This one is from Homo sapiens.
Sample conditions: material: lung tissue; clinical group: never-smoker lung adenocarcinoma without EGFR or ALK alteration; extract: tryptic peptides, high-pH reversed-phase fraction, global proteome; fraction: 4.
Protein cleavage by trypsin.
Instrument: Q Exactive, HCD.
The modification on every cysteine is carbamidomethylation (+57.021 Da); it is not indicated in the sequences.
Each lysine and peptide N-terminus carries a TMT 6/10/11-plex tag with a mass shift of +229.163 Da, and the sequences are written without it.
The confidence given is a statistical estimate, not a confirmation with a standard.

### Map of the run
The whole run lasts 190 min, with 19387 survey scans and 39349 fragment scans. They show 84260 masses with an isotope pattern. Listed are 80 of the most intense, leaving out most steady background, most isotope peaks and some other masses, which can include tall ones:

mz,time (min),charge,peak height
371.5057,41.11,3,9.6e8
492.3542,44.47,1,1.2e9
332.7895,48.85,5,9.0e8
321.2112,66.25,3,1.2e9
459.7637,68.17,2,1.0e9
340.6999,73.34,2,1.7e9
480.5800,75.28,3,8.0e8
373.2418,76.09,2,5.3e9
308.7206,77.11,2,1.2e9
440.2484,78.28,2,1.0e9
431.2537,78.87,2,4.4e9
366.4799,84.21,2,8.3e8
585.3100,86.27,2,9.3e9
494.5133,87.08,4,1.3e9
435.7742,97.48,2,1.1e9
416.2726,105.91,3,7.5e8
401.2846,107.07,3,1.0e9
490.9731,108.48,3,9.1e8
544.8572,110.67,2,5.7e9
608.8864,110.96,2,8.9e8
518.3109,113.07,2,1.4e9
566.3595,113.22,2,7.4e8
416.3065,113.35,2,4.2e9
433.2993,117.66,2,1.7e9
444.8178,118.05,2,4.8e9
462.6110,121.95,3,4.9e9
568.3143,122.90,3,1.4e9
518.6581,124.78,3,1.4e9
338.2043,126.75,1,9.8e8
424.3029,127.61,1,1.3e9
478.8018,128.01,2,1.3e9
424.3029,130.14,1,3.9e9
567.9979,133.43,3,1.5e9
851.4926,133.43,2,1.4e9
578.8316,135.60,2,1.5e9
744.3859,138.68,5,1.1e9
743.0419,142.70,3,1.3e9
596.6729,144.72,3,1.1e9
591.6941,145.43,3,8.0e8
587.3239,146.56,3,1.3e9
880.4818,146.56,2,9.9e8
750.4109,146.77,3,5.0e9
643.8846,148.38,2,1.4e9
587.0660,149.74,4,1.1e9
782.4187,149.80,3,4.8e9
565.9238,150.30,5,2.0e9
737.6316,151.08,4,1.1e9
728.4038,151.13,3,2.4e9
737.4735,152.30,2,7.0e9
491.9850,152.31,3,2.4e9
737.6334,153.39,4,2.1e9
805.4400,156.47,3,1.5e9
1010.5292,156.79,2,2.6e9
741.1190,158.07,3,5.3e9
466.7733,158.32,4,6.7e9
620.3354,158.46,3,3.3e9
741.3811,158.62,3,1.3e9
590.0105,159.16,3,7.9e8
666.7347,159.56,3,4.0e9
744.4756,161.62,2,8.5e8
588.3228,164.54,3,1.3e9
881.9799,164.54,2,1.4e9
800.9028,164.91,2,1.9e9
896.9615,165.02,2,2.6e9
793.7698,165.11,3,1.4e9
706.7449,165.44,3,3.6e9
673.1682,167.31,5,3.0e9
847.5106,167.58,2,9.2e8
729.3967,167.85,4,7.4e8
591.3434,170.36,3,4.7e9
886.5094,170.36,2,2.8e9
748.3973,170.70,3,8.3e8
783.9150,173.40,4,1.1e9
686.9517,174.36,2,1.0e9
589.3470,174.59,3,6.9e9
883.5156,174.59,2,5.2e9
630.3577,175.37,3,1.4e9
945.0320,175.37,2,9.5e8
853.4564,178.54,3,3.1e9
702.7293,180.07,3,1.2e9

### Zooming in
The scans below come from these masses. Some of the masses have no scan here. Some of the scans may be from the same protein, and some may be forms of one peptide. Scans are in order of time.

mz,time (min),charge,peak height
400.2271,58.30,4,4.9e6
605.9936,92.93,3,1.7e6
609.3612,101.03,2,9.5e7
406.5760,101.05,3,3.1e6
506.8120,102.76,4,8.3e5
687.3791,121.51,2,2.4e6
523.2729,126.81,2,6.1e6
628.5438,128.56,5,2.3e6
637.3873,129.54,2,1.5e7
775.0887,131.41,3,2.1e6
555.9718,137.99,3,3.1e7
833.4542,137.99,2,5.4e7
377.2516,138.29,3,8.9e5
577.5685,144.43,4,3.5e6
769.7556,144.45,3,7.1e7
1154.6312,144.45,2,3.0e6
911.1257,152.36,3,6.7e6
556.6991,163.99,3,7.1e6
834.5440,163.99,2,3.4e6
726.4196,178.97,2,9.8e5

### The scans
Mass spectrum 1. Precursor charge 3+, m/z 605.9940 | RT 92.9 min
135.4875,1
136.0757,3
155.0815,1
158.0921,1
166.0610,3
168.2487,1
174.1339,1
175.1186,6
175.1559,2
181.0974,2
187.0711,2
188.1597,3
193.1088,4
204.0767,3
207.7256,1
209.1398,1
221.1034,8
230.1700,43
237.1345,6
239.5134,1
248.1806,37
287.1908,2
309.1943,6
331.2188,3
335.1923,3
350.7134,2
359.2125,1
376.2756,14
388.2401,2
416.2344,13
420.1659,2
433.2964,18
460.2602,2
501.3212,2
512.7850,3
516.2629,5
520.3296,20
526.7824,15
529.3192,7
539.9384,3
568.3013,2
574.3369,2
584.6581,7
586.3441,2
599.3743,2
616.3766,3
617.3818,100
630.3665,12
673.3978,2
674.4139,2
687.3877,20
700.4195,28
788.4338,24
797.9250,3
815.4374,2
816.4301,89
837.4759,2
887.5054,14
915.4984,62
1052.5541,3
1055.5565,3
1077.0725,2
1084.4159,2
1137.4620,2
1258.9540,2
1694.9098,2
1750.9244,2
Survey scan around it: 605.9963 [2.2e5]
Annotated peaks: 376.28 (y1 +K), 433.30 (y2 +G), 520.33 (y3 +S), 617.38 (y4 +P), 309.19 (y4++), 287.19 (b1 +G), 416.23 (b2 +E), 529.32 (b3 +I), 630.37 (b4 +T), 687.39 (b5 +G), 816.43 (b6 +E), 915.50 (b7 +V), 1052.55 (b8 +H), 526.78 (b8++), 599.37 (y4-H2O), 700.42 (y5-CH4SO), 837.48 (y6-CH4SO), 388.24 (a2), 501.32 (a3), 788.43 (a6), 887.51 (a7), 584.66 (p-CH4SO+++), 187.07 (internal GE), 209.14 (internal VH-CO), 237.13 (internal VH), 230.17 (cleaved tag)
First choice: GEITGEVHM[+15.9949]PSGK
Estimated probability: 0.99
Alternatives: none close
Protein: Filamin-B (FLNB, O75369)

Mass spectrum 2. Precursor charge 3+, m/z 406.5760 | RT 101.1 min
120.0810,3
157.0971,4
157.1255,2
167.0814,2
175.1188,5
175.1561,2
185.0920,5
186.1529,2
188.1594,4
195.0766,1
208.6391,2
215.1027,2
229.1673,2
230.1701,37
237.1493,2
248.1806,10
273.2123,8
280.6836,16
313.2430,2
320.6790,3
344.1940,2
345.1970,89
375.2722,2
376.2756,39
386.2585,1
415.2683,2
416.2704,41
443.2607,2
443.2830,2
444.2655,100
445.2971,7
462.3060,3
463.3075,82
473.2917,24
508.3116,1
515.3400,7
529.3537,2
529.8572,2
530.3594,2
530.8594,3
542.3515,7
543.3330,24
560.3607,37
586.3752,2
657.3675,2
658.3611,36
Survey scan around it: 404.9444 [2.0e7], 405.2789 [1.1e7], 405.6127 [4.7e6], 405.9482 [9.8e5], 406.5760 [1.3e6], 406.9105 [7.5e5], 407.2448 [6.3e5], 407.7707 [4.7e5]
Annotated peaks: 376.28 (y1 +K), 463.31 (y2 +S), 560.36 (y3 +P), 280.68 (y3++), 345.20 (b1 +D), 444.27 (b2 +V), 543.33 (b3 +V), 658.36 (b4 +D), 445.30 (y2-H2O), 542.35 (y3-H2O), 416.27 (a2), 515.34 (a3), 157.10 (internal PS-CO), 167.08 (internal PS-H2O), 185.09 (internal PS), 215.10 (internal VD), 230.17 (cleaved tag)
First choice: DVVDPSK
Estimated probability: 0.99
Alternatives: none close
Protein: Filamin-B (FLNB, O75369)

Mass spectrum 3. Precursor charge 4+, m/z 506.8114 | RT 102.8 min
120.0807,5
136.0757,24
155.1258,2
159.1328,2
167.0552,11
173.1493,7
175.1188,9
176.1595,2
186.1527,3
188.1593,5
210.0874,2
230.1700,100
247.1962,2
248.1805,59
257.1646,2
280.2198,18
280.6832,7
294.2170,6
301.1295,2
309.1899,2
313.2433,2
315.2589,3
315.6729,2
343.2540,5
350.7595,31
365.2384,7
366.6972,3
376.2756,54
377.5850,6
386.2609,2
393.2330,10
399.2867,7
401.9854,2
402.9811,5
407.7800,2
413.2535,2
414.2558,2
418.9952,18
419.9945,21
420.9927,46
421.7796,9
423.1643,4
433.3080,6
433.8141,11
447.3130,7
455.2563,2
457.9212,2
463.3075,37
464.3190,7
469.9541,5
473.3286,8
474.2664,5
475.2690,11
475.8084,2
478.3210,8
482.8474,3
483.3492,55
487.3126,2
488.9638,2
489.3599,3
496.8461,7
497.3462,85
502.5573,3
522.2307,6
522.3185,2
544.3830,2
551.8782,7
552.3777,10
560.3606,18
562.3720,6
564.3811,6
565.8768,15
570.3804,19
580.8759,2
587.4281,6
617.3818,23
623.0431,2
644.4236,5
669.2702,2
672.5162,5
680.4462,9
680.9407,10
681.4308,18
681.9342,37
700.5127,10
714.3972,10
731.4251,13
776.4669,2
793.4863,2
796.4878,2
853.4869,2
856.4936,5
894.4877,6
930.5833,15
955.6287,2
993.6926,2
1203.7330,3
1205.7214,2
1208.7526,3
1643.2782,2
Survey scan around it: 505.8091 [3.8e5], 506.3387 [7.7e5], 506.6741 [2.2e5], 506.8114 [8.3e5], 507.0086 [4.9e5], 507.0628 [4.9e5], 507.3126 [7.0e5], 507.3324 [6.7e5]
Annotated peaks: 376.28 (y1 +K), 463.31 (y2 +S), 560.36 (y3 +P), 280.68 (y3++), 617.38 (y4 +G), 731.43 (y5 +N), 894.49 (y6 +Y), 343.25 (b1 +L), 700.51 (b2 +K), 350.76 (b2++), 399.29 (b3++ +P), 993.69 (b5 +PV), 497.35 (b5++), 565.88 (b6++ +H), 377.59 (b6+++), 469.95 (b8+++ +YN), 488.96 (b9+++ +G), 714.40 (y5-NH3), 315.26 (a1), 672.52 (a2), 502.56 (p-NH3++++), 136.08 (Imm-Y), 230.17 (cleaved tag)
First choice: LKPPVHYNGPSK
Estimated probability: 0.99
Alternatives: none close
Protein: Double-stranded RNA-specific adenosine deaminase (ADAR, P55265)

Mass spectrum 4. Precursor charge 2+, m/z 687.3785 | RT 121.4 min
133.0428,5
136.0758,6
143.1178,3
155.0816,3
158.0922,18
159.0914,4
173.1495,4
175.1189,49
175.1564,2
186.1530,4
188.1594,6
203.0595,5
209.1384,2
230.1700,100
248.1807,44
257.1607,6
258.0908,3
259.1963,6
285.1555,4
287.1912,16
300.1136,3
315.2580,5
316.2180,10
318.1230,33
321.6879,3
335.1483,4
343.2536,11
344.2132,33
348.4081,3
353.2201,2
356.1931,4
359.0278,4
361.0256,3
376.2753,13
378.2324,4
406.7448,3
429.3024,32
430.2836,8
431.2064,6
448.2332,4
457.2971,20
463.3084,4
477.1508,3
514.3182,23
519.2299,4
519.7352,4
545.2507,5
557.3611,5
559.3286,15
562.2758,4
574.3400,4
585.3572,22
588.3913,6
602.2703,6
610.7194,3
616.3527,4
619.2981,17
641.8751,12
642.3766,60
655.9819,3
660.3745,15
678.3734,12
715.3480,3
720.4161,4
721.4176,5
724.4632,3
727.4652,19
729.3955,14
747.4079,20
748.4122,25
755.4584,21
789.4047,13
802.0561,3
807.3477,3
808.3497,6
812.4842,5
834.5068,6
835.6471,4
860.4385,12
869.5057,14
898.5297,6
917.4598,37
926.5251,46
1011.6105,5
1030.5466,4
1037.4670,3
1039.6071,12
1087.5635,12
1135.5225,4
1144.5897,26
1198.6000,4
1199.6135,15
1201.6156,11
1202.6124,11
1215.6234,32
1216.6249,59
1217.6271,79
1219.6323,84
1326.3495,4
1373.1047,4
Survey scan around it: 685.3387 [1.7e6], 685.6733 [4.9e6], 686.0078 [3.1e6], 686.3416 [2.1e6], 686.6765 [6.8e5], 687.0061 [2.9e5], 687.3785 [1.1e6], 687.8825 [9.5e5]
Annotated peaks: 175.12 (y1 +R), 335.15 (y2 +C), 448.23 (y3 +L), 562.28 (y5 +GG), 619.30 (y6 +G), 789.40 (y8 +GL), 860.44 (y9 +A), 917.46 (y10 +G), 1030.55 (y11 +I), 1087.56 (y12 +G), 287.19 (b1 +G), 344.21 (b2 +G), 457.30 (b3 +I), 514.32 (b4 +G), 585.36 (b5 +A), 642.38 (b6 +G), 755.46 (b7 +L), 812.48 (b8 +G), 869.51 (b9 +G), 926.53 (b10 +G), 1039.61 (b11 +L), 158.09 (y1-NH3), 318.12 (y2-NH3), 431.21 (y3-NH3), 545.25 (y5-NH3), 602.27 (y6-NH3), 715.35 (y7-NH3), 259.20 (a1), 316.22 (a2), 429.30 (a3), 557.36 (a5), 727.47 (a7), 898.53 (a10), 1011.61 (a11), 678.37 (p-H2O++), 285.16 (internal GLGG), 133.04 (Imm-C(cam)), 230.17 (cleaved tag)
First choice: GGIGAGLGGGLCR
Estimated probability: 0.99
Alternatives: none close
Protein: BTB/POZ domain-containing protein KCTD5 (KCTD5, Q9NXV2)

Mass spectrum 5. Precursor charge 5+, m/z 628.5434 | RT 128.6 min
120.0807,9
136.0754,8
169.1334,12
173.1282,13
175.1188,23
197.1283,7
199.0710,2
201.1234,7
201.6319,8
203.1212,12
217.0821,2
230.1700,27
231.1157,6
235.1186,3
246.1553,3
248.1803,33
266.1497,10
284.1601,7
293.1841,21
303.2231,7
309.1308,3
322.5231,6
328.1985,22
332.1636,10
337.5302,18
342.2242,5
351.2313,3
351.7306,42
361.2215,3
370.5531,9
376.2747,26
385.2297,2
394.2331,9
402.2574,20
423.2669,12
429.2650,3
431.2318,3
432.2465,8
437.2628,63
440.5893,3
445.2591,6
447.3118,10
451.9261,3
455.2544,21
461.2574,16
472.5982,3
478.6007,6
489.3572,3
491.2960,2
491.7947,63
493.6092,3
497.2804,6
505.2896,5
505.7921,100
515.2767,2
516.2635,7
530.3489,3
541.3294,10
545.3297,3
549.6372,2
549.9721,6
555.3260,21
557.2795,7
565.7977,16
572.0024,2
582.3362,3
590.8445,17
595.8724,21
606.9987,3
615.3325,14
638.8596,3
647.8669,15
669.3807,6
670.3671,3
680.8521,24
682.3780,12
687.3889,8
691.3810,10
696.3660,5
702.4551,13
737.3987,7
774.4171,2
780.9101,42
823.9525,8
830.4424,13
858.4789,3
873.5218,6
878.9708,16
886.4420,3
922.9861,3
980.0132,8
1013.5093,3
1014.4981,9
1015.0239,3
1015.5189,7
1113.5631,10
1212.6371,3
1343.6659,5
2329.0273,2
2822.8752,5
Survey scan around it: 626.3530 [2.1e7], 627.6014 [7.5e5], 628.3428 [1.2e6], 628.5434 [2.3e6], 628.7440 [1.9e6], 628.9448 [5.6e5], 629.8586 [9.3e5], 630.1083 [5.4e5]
Annotated peaks: 175.12 (y1 +R), 402.26 (y3 +AR), 201.63 (y3++), 687.39 (y6 +IGD), 516.26 (y9++ +QSE), 565.80 (y10++ +V), 615.33 (y11++ +V), 680.85 (y12++ +M), 737.40 (y13++ +I), 780.91 (y14++ +S), 830.44 (y15++ +V), 878.97 (y16++ +P), 1015.02 (y19++ +ANS), 702.46 (b2 +KN[+0.9840]), 351.73 (b2++), 873.52 (b4 +GN), 437.26 (b4++), 505.79 (b5++ +H), 337.53 (b5+++), 555.33 (b6++ +V), 370.55 (b6+++), 590.84 (b7++ +A), 394.23 (b7+++), 647.87 (b8++ +N), 432.25 (b8+++), 691.38 (b9++ +S), 461.26 (b9+++), 493.61 (b10+++ +P), 385.23 (y3-NH3), 557.28 (y5-NH3), 669.38 (y6-H2O), 670.37 (y6-NH3), 886.44 (y8-NH3), 1013.51 (y9-H2O), 1014.50 (y9-NH3), 1113.56 (y10-NH3), 1212.64 (y11-NH3), 1343.67 (y12-NH3), 497.28 (b5-NH3++), 582.34 (b7-NH3++), 638.86 (b8-H2O++), 682.38 (b9-H2O++), 823.95 (b12-H2O++), 169.13 (internal PV-CO), 173.13 (internal SI-CO), 197.13 (internal PV), 199.07 (internal SE-H2O), 201.12 (internal SI), 203.12 (internal MV-CO), 217.08 (internal SE), 231.12 (internal MV), 266.15 (internal SPV-H2O), 284.16 (internal SPV), 309.13 (internal GNH), 332.16 (internal SIM), 431.23 (internal VSIM), 230.17 (cleaved tag), 1015.52 (y19++ isotope)
First choice: KN[+0.9840]GNHVANSPVSIMVVQSEIGDARR selected as M+1
Estimated probability: 0.90
Alternatives: none close
Protein: Filamin-B (FLNB, O75369)

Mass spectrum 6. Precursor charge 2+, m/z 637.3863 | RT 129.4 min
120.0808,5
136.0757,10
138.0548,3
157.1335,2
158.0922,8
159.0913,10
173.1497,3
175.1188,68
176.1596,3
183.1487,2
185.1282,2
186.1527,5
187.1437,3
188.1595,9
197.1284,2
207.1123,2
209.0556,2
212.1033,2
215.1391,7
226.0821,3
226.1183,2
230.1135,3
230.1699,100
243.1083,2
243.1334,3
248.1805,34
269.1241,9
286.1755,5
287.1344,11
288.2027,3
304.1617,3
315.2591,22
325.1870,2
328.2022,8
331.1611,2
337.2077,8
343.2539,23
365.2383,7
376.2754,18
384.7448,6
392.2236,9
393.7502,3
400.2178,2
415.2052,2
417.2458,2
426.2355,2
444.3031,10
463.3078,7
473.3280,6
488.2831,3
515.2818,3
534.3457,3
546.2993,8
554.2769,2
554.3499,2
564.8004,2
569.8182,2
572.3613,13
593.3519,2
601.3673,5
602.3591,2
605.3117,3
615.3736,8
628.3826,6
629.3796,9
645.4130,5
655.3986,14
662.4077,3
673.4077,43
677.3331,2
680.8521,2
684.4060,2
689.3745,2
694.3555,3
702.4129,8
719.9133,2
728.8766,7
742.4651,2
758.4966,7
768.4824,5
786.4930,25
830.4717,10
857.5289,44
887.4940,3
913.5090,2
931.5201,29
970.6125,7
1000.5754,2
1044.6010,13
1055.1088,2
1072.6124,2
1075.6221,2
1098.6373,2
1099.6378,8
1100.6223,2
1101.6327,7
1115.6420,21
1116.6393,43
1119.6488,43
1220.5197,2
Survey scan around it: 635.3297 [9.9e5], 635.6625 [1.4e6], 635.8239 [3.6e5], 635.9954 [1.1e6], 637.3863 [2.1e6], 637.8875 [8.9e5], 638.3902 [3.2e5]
Annotated peaks: 175.12 (y1 +R), 304.16 (y2 +E), 417.25 (y3 +I), 488.28 (y4 +A), 601.37 (y5 +L), 702.41 (y6 +T), 830.47 (y7 +Q), 931.52 (y8 +T), 343.25 (b1 +L), 444.30 (b2 +T), 572.36 (b3 +Q), 673.41 (b4 +T), 786.49 (b5 +L), 857.53 (b6 +A), 970.61 (b7 +I), 158.09 (y1-NH3), 287.13 (y2-NH3), 400.22 (y3-NH3), 684.41 (y6-H2O), 913.51 (y8-H2O), 554.35 (b3-H2O), 655.40 (b4-H2O), 768.48 (b5-H2O), 315.26 (a1), 645.41 (a4), 758.50 (a5), 628.38 (p-H2O++), 157.13 (internal LA-CO), 185.13 (internal LA), 187.14 (internal TL-CO), 197.13 (internal TL-H2O), 212.10 (internal TQ-H2O), 215.14 (internal TL), 230.11 (internal TQ), 243.13 (internal IE), 286.18 (internal TLA), 331.16 (internal TQT), 230.17 (cleaved tag)
First choice: LTQTLAIER
Estimated probability: 0.99
Alternatives: none close
Protein: Septin-1 (SEPTIN1, Q8WYJ6)

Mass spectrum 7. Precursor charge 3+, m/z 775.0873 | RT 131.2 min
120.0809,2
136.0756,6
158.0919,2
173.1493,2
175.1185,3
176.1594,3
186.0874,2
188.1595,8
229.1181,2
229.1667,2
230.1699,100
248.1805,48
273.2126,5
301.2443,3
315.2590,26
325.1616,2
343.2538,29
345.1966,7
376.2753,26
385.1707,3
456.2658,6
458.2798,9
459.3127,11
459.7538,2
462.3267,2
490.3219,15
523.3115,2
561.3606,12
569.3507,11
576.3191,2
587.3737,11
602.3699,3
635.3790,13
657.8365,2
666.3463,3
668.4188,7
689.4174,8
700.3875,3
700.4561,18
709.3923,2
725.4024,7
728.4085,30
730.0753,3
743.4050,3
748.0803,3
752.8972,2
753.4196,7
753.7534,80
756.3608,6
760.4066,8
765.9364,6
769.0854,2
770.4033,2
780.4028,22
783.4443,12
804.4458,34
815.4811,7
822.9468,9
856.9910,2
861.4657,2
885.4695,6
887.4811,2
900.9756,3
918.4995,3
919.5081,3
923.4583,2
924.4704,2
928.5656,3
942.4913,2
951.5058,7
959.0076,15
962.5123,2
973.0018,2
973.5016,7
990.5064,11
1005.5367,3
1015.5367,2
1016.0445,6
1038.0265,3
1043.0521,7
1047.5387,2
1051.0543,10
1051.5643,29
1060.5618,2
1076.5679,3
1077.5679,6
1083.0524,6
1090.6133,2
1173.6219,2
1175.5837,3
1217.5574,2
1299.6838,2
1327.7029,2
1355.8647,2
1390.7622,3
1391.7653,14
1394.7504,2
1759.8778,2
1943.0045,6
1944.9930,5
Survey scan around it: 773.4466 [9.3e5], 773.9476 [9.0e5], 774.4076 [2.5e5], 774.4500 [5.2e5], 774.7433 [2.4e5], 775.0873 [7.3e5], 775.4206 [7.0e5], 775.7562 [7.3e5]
Annotated peaks: 376.28 (y1 +K), 523.31 (y2 +M[+15.9949]), 760.41 (y11++), 343.25 (b1 +I), 490.32 (b2 +F), 561.36 (b3 +A), 689.42 (b4 +Q), 804.45 (b5 +D), 861.47 (b6 +G), 990.51 (b7 +E), 1047.54 (b8 +G), 1175.58 (b9 +Q), 666.35 (b10++ +R), 780.40 (b12++ +ID), 900.98 (b14++ +IQ), 459.31 (y2-CH4SO), 587.37 (y3-CH4SO), 700.46 (y4-CH4SO), 815.48 (y5-CH4SO), 928.57 (y6-CH4SO), 728.41 (y11-CH4SO++), 657.84 (b10-NH3++), 315.26 (a1), 462.33 (a2), 962.51 (a7), 753.75 (p-CH4SO+++), 769.09 (p-H2O+++), 120.08 (Imm-F), 230.17 (cleaved tag)
First choice: IFAQDGEGQRIDIQM[+15.9949]K
Estimated probability: 0.99
Alternatives: none close
Protein: Filamin-B (FLNB, O75369)

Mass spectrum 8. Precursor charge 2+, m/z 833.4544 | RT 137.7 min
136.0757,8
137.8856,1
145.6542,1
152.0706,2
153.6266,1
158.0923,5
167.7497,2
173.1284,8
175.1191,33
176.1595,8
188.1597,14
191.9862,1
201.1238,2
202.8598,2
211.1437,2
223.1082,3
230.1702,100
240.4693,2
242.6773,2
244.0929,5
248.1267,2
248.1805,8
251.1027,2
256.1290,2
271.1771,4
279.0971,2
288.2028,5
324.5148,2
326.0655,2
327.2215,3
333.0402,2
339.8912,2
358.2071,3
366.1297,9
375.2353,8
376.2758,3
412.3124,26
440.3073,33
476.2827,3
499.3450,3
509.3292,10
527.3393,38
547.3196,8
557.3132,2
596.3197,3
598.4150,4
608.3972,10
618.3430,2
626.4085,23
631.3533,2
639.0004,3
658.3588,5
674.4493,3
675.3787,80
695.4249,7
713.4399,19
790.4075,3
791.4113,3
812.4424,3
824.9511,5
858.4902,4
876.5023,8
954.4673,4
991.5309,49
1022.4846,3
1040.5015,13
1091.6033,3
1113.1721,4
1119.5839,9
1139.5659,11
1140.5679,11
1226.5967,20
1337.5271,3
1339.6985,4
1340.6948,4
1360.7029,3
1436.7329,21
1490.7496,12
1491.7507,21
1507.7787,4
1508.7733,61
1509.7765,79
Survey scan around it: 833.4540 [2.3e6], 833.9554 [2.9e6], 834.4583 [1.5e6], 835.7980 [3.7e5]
Annotated peaks: 175.12 (y1 +R), 288.20 (y2 +L), 375.24 (y3 +S), 476.28 (y4 +T), 547.32 (y5 +A), 675.38 (y6 +Q), 790.41 (y7 +D), 1040.50 (y9 +SY), 1139.57 (y10 +V), 1226.60 (y11 +S), 327.22 (b1 +P), 440.31 (b2 +L), 527.34 (b3 +S), 626.41 (b4 +V), 713.44 (b5 +S), 876.50 (b6 +Y), 991.53 (b7 +D), 1119.58 (b8 +Q), 158.09 (y1-NH3), 271.18 (y2-NH3), 358.21 (y3-NH3), 658.36 (y6-NH3), 1022.48 (y9-H2O), 509.33 (b3-H2O), 608.40 (b4-H2O), 695.42 (b5-H2O), 858.49 (b6-H2O), 1360.70 (b11-H2O), 412.31 (a2), 499.35 (a3), 598.42 (a4), 173.13 (internal LS-CO), 201.12 (internal LS), 223.11 (internal SY-CO), 244.09 (internal DQ), 251.10 (internal SY), 279.10 (internal YD), 366.13 (internal SYD), 136.08 (Imm-Y), 230.17 (cleaved tag), 1140.57 (y10 isotope)
First choice: PLSVSYDQATSLR
Estimated probability: 0.99
Alternatives: none close
Protein: Carbonic anhydrase 2 (CA2, P00918)

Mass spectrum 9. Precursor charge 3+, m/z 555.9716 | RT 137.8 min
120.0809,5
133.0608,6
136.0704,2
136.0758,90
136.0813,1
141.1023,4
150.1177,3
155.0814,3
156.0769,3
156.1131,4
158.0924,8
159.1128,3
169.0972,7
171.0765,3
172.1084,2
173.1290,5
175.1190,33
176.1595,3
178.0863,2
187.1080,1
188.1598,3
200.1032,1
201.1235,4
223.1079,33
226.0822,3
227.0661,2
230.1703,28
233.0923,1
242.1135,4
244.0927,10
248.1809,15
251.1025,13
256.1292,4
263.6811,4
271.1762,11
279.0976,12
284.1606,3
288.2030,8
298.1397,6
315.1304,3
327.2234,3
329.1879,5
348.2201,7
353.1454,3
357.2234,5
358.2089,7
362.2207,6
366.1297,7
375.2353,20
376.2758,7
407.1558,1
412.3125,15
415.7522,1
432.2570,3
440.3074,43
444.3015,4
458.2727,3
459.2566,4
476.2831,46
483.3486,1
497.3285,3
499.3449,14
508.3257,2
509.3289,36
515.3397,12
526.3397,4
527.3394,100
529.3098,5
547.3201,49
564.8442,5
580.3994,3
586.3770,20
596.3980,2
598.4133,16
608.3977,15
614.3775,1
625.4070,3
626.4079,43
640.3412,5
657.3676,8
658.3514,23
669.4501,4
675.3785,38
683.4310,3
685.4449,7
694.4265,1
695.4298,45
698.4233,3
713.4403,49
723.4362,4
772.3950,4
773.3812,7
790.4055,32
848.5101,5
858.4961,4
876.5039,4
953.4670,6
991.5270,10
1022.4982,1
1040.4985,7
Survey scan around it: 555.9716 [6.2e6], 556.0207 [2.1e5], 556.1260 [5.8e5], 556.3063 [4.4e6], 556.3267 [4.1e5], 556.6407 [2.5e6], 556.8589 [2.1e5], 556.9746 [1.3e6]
Same neutral mass as scan 8, in a different charge state and at about the same time. Shared peaks include that scan's y1, y2, y3, y4, y5, y6, y7 and y9.
Annotated peaks: 175.12 (y1 +R), 288.20 (y2 +L), 375.24 (y3 +S), 476.28 (y4 +T), 547.32 (y5 +A), 675.38 (y6 +Q), 790.41 (y7 +D), 953.47 (y8 +Y), 1040.50 (y9 +S), 327.22 (b1 +P), 440.31 (b2 +L), 527.34 (b3 +S), 626.41 (b4 +V), 713.44 (b5 +S), 876.50 (b6 +Y), 991.53 (b7 +D), 158.09 (y1-NH3), 271.18 (y2-NH3), 357.22 (y3-H2O), 358.21 (y3-NH3), 458.27 (y4-H2O), 459.26 (y4-NH3), 529.31 (y5-H2O), 657.37 (y6-H2O), 658.35 (y6-NH3), 329.19 (y6-H2O++), 772.40 (y7-H2O), 773.38 (y7-NH3), 1022.50 (y9-H2O), 509.33 (b3-H2O), 608.40 (b4-H2O), 695.43 (b5-H2O), 858.50 (b6-H2O), 412.31 (a2), 499.34 (a3), 598.41 (a4), 685.44 (a5), 848.51 (a6), 159.11 (internal SV-CO), 169.10 (internal SV-H2O), 172.11 (internal QA-CO), 173.13 (internal LS-CO), 187.11 (internal SV), 200.10 (internal QA), 201.12 (internal LS), 223.11 (internal SY-CO), 233.09 (internal SY-H2O), 244.09 (internal DQ), 251.10 (internal SY), 279.10 (internal YD), 315.13 (internal DQA), 366.13 (internal SYD), 407.16 (internal YDQ), 136.08 (Imm-Y), 230.17 (cleaved tag)
First choice: PLSVSYDQATSLR
Estimated probability: 0.99
Alternatives: none close
Protein: Carbonic anhydrase 2 (CA2, P00918)

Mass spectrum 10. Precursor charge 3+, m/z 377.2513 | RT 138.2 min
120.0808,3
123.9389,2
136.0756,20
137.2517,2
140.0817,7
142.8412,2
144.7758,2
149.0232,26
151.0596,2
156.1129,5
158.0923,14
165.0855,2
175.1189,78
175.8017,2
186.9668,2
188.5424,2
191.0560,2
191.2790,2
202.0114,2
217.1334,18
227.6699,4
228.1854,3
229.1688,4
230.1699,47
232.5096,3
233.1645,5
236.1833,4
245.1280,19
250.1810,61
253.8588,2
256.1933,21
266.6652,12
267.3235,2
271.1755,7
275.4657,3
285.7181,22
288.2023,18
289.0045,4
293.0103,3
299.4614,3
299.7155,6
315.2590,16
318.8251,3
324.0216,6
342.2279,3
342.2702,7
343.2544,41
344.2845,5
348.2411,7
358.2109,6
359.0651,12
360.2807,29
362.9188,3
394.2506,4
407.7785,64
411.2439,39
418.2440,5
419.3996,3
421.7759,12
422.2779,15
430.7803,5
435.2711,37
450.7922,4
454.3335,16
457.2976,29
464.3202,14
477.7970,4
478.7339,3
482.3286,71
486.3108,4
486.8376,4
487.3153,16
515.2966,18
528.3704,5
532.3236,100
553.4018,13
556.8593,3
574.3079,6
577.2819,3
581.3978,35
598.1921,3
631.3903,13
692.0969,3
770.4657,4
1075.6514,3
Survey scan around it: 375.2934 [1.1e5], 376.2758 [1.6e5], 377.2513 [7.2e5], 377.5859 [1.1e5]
Annotated peaks: 175.12 (y1 +R), 288.20 (y2 +L), 435.27 (y3 +F), 532.32 (y4 +P), 266.67 (y4++), 631.39 (y5 +V), 394.25 (y6++ +R), 343.25 (b1 +I), 250.18 (b2++ +R), 299.72 (b3++ +V), 348.24 (b4++ +P), 421.78 (b5++ +F), 158.09 (y1-NH3), 271.18 (y2-NH3), 418.24 (y3-NH3), 515.30 (y4-NH3), 770.47 (y6-NH3), 482.33 (b2-NH3), 581.40 (b3-NH3), 315.26 (a1), 217.13 (internal PF-CO), 245.13 (internal PF), 358.21 (internal PFL), 120.08 (Imm-F), 230.17 (cleaved tag)
First choice: IRVPFLR
Estimated probability: 0.50
Alternatives: LRVPFIR, probability 0.50
Protein: Ubiquinone biosynthesis O-methyltransferase, mitochondrial (COQ3, Q9NZJ6) (or a close relative)

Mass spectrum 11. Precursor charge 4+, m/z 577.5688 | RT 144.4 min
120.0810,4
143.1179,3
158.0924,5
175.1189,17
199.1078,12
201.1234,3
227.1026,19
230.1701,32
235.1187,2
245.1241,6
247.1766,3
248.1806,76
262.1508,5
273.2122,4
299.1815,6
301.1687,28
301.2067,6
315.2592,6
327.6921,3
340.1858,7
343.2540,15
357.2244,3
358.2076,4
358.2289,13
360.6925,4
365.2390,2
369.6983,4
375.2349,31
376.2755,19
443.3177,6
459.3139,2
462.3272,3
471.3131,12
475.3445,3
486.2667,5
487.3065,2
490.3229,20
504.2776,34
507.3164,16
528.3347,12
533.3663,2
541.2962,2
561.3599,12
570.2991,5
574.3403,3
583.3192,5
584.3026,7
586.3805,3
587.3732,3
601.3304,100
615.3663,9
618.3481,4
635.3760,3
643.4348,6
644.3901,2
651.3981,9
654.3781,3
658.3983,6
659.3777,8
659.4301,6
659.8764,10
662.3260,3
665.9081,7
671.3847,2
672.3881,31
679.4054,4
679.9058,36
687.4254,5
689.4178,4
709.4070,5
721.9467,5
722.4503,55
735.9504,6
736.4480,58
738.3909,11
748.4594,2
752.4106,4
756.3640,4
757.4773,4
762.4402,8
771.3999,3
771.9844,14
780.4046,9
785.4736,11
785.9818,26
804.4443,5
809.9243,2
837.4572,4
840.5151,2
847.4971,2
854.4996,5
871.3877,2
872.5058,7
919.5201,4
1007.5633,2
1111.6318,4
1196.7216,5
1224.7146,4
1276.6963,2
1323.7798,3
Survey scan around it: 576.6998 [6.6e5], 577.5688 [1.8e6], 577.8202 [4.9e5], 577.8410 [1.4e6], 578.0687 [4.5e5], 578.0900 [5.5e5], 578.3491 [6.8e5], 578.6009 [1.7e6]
Compared with scan 7, this peptide measures about 15.99 Da lighter. Shared peaks include scan 7's b1, b2, b3, b4, b5, b12++ and y1. Shifted by that mass, divided by the ion's charge: scan 7's y2 to 507.32, y11++ to 752.41.
Annotated peaks: 376.28 (y1 +K), 507.32 (y2 +M), 635.38 (y3 +Q), 748.46 (y4 +I), 659.38 (y9++), 752.41 (y11++ +GE), 809.92 (y12++ +D), 343.25 (b1 +I), 490.32 (b2 +F), 561.36 (b3 +A), 689.42 (b4 +Q), 804.44 (b5 +D), 780.40 (b12++), 618.35 (y3-NH3), 672.39 (b4-NH3), 771.40 (b12-H2O++), 315.26 (a1), 462.33 (a2), 533.37 (a3), 120.08 (Imm-F), 230.17 (cleaved tag), 659.88 (y9++ isotope)
First choice: IFAQDGEGQRIDIQMK
Estimated probability: 0.99
Alternatives: none close
Protein: Filamin-B (FLNB, O75369)

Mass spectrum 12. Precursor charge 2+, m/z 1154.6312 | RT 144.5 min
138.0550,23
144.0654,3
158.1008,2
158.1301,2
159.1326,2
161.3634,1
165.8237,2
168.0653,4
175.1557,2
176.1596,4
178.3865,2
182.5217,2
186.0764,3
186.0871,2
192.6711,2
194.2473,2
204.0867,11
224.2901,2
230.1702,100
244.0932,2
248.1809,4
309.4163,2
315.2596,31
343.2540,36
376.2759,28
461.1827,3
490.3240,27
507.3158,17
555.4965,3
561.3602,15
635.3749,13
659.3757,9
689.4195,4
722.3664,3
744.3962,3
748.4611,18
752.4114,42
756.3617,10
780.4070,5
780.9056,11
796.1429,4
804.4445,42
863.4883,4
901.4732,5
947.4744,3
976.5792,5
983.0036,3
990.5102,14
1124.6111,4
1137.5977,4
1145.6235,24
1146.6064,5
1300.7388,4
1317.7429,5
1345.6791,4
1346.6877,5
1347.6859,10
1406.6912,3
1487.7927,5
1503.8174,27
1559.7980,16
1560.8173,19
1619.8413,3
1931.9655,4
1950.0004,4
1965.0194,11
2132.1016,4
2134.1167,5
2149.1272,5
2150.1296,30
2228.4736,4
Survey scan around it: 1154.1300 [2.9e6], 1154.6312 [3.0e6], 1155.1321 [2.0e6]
Annotated peaks: 376.28 (y1 +K), 507.32 (y2 +M), 635.37 (y3 +Q), 748.46 (y4 +I), 863.49 (y5 +D), 976.58 (y6 +I), 1317.74 (y9 +GQR), 659.38 (y9++), 1503.82 (y11 +GE), 752.41 (y11++), 1965.02 (y15), 983.00 (y15++), 343.25 (b1 +I), 490.32 (b2 +F), 561.36 (b3 +A), 689.42 (b4 +Q), 804.44 (b5 +D), 990.51 (b7 +GE), 1559.80 (b12), 780.41 (b12++), 1931.97 (b15 +IQM), 1300.74 (y9-NH3), 315.26 (a1), 1145.62 (p-NH3++), 186.09 (internal GQ), 244.09 (internal QD), 230.17 (cleaved tag), 780.91 (b12++ isotope)
First choice: IFAQDGEGQRIDIQMK selected as M+1
Estimated probability: 0.99
Alternatives: none close
Protein: Filamin-B (FLNB, O75369)

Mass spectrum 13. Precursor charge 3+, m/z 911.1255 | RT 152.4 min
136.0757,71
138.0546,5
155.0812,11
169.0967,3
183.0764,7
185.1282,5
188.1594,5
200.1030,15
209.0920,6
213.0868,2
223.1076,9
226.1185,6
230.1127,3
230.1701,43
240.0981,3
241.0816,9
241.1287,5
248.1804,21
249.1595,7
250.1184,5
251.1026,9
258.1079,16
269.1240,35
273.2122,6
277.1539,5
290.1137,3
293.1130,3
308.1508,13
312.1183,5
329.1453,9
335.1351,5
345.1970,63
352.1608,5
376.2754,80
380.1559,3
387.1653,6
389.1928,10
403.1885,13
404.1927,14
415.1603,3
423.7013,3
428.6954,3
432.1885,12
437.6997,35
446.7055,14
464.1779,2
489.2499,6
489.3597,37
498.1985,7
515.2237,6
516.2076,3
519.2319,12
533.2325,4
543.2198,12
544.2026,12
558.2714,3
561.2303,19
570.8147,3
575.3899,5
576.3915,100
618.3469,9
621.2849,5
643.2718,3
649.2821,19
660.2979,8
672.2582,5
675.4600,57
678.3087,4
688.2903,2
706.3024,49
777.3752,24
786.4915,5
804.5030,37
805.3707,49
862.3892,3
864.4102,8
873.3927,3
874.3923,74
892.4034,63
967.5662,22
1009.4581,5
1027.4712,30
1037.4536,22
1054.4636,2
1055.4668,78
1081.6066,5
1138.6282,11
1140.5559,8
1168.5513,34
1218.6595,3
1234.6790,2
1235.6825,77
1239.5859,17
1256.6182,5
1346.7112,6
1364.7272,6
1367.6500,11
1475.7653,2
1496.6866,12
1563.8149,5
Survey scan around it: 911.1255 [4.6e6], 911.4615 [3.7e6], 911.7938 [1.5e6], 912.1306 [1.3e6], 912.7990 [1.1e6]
Annotated peaks: 376.28 (y1 +K), 489.36 (y2 +I), 576.39 (y3 +S), 675.46 (y4 +V), 804.50 (y5 +E), 967.57 (y6 +Y), 1081.61 (y7 +N), 1138.63 (y8 +G), 1235.68 (y9 +P), 618.35 (y9++), 1364.73 (y10 +E), 1563.81 (y12 +AQ), 345.20 (b1 +N[+0.9840]), 489.25 (b3 +GS), 649.28 (b4 +C), 706.30 (b5 +G), 805.37 (b6 +V), 892.40 (b7 +S), 1055.47 (b8 +Y), 1168.55 (b9 +I), 1239.59 (b10 +A), 1367.65 (b11 +Q), 1496.69 (b12 +E), 786.49 (y5-H2O), 1218.66 (y9-NH3), 1346.71 (y10-H2O), 1475.77 (y11-NH3), 688.29 (b5-H2O), 874.39 (b7-H2O), 1037.45 (b8-H2O), 621.28 (a4), 678.31 (a5), 777.38 (a6), 864.41 (a7), 1027.47 (a8), 1140.56 (a9), 155.08 (internal PG), 185.13 (internal IA), 200.10 (internal AQ), 223.11 (internal SY-CO), 230.11 (internal QE-CO), 240.10 (internal QE-H2O), 249.16 (internal YI-CO), 251.10 (internal SY), 258.11 (internal QE), 269.12 (internal PGN), 277.15 (internal YI), 293.11 (internal YE), 329.15 (internal AQE), 335.14 (internal GNY), 432.19 (internal PGNY), 464.18 (internal GNYE), 561.23 (internal PGNYE), 660.30 (internal PGNYEV), 136.08 (Imm-Y), 230.17 (cleaved tag)
First choice: N[+0.9840]GSCGVSYIAQEPGNYEVSIK
Estimated probability: 0.99
Alternatives: none close
Protein: Filamin-B (FLNB, O75369)

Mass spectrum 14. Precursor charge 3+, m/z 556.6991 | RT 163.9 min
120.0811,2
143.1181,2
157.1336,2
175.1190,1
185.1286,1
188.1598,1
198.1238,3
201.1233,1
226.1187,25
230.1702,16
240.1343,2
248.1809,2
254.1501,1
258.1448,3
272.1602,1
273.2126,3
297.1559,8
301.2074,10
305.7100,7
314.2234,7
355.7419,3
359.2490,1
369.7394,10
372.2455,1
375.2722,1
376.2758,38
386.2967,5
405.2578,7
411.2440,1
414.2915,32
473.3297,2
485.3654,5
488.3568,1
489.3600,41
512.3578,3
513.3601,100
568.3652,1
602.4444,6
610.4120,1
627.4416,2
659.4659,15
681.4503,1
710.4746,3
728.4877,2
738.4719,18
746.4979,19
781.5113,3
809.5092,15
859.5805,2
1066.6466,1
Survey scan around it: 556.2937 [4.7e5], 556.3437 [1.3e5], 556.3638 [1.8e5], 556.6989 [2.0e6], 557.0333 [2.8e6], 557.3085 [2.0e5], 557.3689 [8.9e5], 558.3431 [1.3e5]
Annotated peaks: 376.28 (y1 +K), 489.36 (y2 +I), 602.44 (y3 +I), 659.47 (y4 +G), 746.50 (y5 +S), 859.58 (y6 +L), 301.21 (b1 +A), 414.29 (b2 +I), 513.36 (b3 +V), 610.41 (b4 +P), 738.47 (b5 +Q), 809.51 (b6 +A), 1066.65 (b9 +LSG), 359.25 (y1-NH3), 728.49 (y5-H2O), 273.21 (a1), 386.30 (a2), 485.37 (a3), 710.47 (a5), 781.51 (a6), 157.13 (internal AL-CO), 185.13 (internal AL), 198.12 (internal PQ-CO), 201.12 (internal LS), 226.12 (internal PQ), 240.13 (internal LSG-H2O), 254.15 (internal ALS-H2O), 258.14 (internal LSG), 272.16 (internal ALS), 297.16 (internal PQA), 230.17 (cleaved tag)
First choice: AIVPQALSGIIK
Estimated probability: 0.99
Alternatives: none close
Protein: Lysine-specific demethylase 2A (KDM2A, Q9Y2K7)

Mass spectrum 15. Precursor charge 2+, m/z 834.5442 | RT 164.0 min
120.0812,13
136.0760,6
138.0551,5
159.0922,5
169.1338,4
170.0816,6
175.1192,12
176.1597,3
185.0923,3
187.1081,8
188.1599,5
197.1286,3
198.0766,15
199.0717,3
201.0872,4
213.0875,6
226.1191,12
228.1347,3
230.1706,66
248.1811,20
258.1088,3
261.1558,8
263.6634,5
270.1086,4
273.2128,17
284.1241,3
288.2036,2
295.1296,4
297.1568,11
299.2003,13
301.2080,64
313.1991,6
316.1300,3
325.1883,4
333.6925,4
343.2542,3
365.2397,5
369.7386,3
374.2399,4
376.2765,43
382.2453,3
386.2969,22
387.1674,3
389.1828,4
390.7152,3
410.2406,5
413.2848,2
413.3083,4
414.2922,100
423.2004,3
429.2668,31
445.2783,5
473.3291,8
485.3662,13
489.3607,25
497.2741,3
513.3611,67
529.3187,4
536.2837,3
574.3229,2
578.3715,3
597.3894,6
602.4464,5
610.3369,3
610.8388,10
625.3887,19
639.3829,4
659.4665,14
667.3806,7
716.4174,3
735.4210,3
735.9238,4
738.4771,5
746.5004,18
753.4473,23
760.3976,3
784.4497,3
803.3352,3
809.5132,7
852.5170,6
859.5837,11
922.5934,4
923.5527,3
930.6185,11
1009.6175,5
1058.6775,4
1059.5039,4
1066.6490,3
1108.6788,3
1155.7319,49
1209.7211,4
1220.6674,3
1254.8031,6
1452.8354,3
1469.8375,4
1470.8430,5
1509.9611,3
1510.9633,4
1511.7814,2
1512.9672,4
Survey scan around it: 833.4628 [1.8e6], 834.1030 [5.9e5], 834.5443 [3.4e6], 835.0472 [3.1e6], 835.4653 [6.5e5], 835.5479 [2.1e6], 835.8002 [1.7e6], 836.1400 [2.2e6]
The same neutral mass as scan 14, in a different charge state and at about the same time. Shared peaks include scan 14's b6, b9, y1, y2, y3, y4, y5 and y6.
Annotated peaks: 376.28 (y1 +K), 489.36 (y2 +I), 602.45 (y3 +I), 659.47 (y4 +G), 746.50 (y5 +S), 859.58 (y6 +L), 930.62 (y7 +A), 1058.68 (y8 +Q), 1155.73 (y9 +P), 578.37 (y9++), 1254.80 (y10 +V), 301.21 (b1 +A), 414.29 (b2 +I), 513.36 (b3 +V), 738.48 (b5 +PQ), 809.51 (b6 +A), 922.59 (b7 +L), 1009.62 (b8 +S), 1066.65 (b9 +G), 273.21 (a1), 386.30 (a2), 485.37 (a3), 169.13 (internal VP-CO), 197.13 (internal VP), 226.12 (internal PQ), 297.16 (internal PQA), 325.19 (internal VPQ), 410.24 (internal PQAL), 497.27 (internal PQALS), 230.17 (cleaved tag)
First choice: AIVPQALSGIIK
Estimated probability: 0.99
Alternatives: none close
Protein: Lysine-specific demethylase 2A (KDM2A, Q9Y2K7)

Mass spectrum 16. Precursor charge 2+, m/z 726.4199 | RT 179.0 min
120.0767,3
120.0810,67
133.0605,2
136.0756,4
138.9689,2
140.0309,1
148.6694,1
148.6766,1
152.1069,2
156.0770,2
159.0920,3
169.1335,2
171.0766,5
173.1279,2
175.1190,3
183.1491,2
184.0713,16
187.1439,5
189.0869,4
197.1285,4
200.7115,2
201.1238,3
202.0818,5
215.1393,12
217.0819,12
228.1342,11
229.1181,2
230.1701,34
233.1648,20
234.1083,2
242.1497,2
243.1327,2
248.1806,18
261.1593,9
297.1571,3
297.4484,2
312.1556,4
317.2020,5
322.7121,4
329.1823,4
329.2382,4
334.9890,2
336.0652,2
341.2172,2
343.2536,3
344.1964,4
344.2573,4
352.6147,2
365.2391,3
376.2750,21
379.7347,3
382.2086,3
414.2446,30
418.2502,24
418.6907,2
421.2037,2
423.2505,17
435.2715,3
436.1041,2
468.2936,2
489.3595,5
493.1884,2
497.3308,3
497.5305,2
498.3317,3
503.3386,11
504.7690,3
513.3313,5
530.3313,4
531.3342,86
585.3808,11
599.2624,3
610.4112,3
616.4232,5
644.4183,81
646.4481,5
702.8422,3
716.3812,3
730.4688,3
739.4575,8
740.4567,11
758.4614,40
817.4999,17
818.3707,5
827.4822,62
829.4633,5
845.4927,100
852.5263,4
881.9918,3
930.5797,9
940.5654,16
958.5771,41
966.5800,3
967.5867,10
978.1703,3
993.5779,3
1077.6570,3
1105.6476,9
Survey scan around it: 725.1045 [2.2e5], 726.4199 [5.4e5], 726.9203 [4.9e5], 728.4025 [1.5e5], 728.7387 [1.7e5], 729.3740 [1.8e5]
Annotated peaks: 133.06 (y1 +N), 234.11 (y2 +T), 317.20 (b1 +S), 418.25 (b2 +T), 531.33 (b3 +L), 644.42 (b4 +I), 758.46 (b5 +N), 845.49 (b6 +S), 958.58 (b7 +L), 1105.65 (b8 +F), 217.08 (y2-NH3), 329.18 (y3-H2O), 740.46 (b5-H2O), 827.48 (b6-H2O), 940.57 (b7-H2O), 503.34 (a3), 616.42 (a4), 730.47 (a5), 817.50 (a6), 930.58 (a7), 1077.66 (a8), 173.13 (internal SL-CO), 184.07 (internal NS-H2O), 187.14 (internal TL-CO), 197.13 (internal TL-H2O), 201.12 (internal SL), 202.08 (internal NS), 215.14 (internal TL), 228.13 (internal IN), 233.16 (internal LF-CO), 261.16 (internal LF), 341.22 (internal LIN), 120.08 (Imm-F), 230.17 (cleaved tag)
First choice: STLINSLFLTN
Estimated probability: 0.99
Alternatives: none close
Protein: Septin-1 (SEPTIN1, Q8WYJ6)

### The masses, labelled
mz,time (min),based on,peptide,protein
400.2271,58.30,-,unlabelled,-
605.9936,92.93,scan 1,GEITGEVHM[+15.9949]PSGK,FLNB
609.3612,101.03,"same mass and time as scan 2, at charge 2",DVVDPSK,FLNB
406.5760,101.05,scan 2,DVVDPSK,FLNB
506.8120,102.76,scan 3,LKPPVHYNGPSK,ADAR
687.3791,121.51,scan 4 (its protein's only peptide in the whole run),GGIGAGLGGGLCR,KCTD5 (rests on one peptide)
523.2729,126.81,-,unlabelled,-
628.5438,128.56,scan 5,KN[+0.9840]GNHVANSPVSIMVVQSEIGDARR selected as M+1,FLNB
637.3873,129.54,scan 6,LTQTLAIER,SEPTIN1
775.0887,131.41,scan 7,IFAQDGEGQRIDIQM[+15.9949]K,FLNB
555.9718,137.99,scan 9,PLSVSYDQATSLR,CA2
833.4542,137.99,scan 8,PLSVSYDQATSLR,CA2
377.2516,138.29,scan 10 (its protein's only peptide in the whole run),IRVPFLR (I or L uncertain),COQ3 (or a close relative) (rests on one peptide)
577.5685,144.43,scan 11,IFAQDGEGQRIDIQMK,FLNB
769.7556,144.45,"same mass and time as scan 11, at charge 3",IFAQDGEGQRIDIQMK,FLNB
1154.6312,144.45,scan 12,IFAQDGEGQRIDIQMK selected as M+1,FLNB
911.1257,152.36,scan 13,N[+0.9840]GSCGVSYIAQEPGNYEVSIK,FLNB
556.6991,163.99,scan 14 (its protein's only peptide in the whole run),AIVPQALSGIIK,KDM2A (rests on one peptide)
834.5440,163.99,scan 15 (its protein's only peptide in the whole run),AIVPQALSGIIK,KDM2A (rests on one peptide)
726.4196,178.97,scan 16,STLINSLFLTN,SEPTIN1

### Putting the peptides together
- Scans 1, 2, 5, 7, 11, 12 and 13: 5 peptides of Filamin-B (FLNB, O75369). These scans cover residues 682-697, 1417-1423, 1758-1770, 1980-2004 and 2245-2265 of its 2602 residues.
- Scans 6 and 16: 2 peptides of Septin-1 (SEPTIN1, Q8WYJ6). These scans cover residues 44-54 and 68-76 of its 372 residues.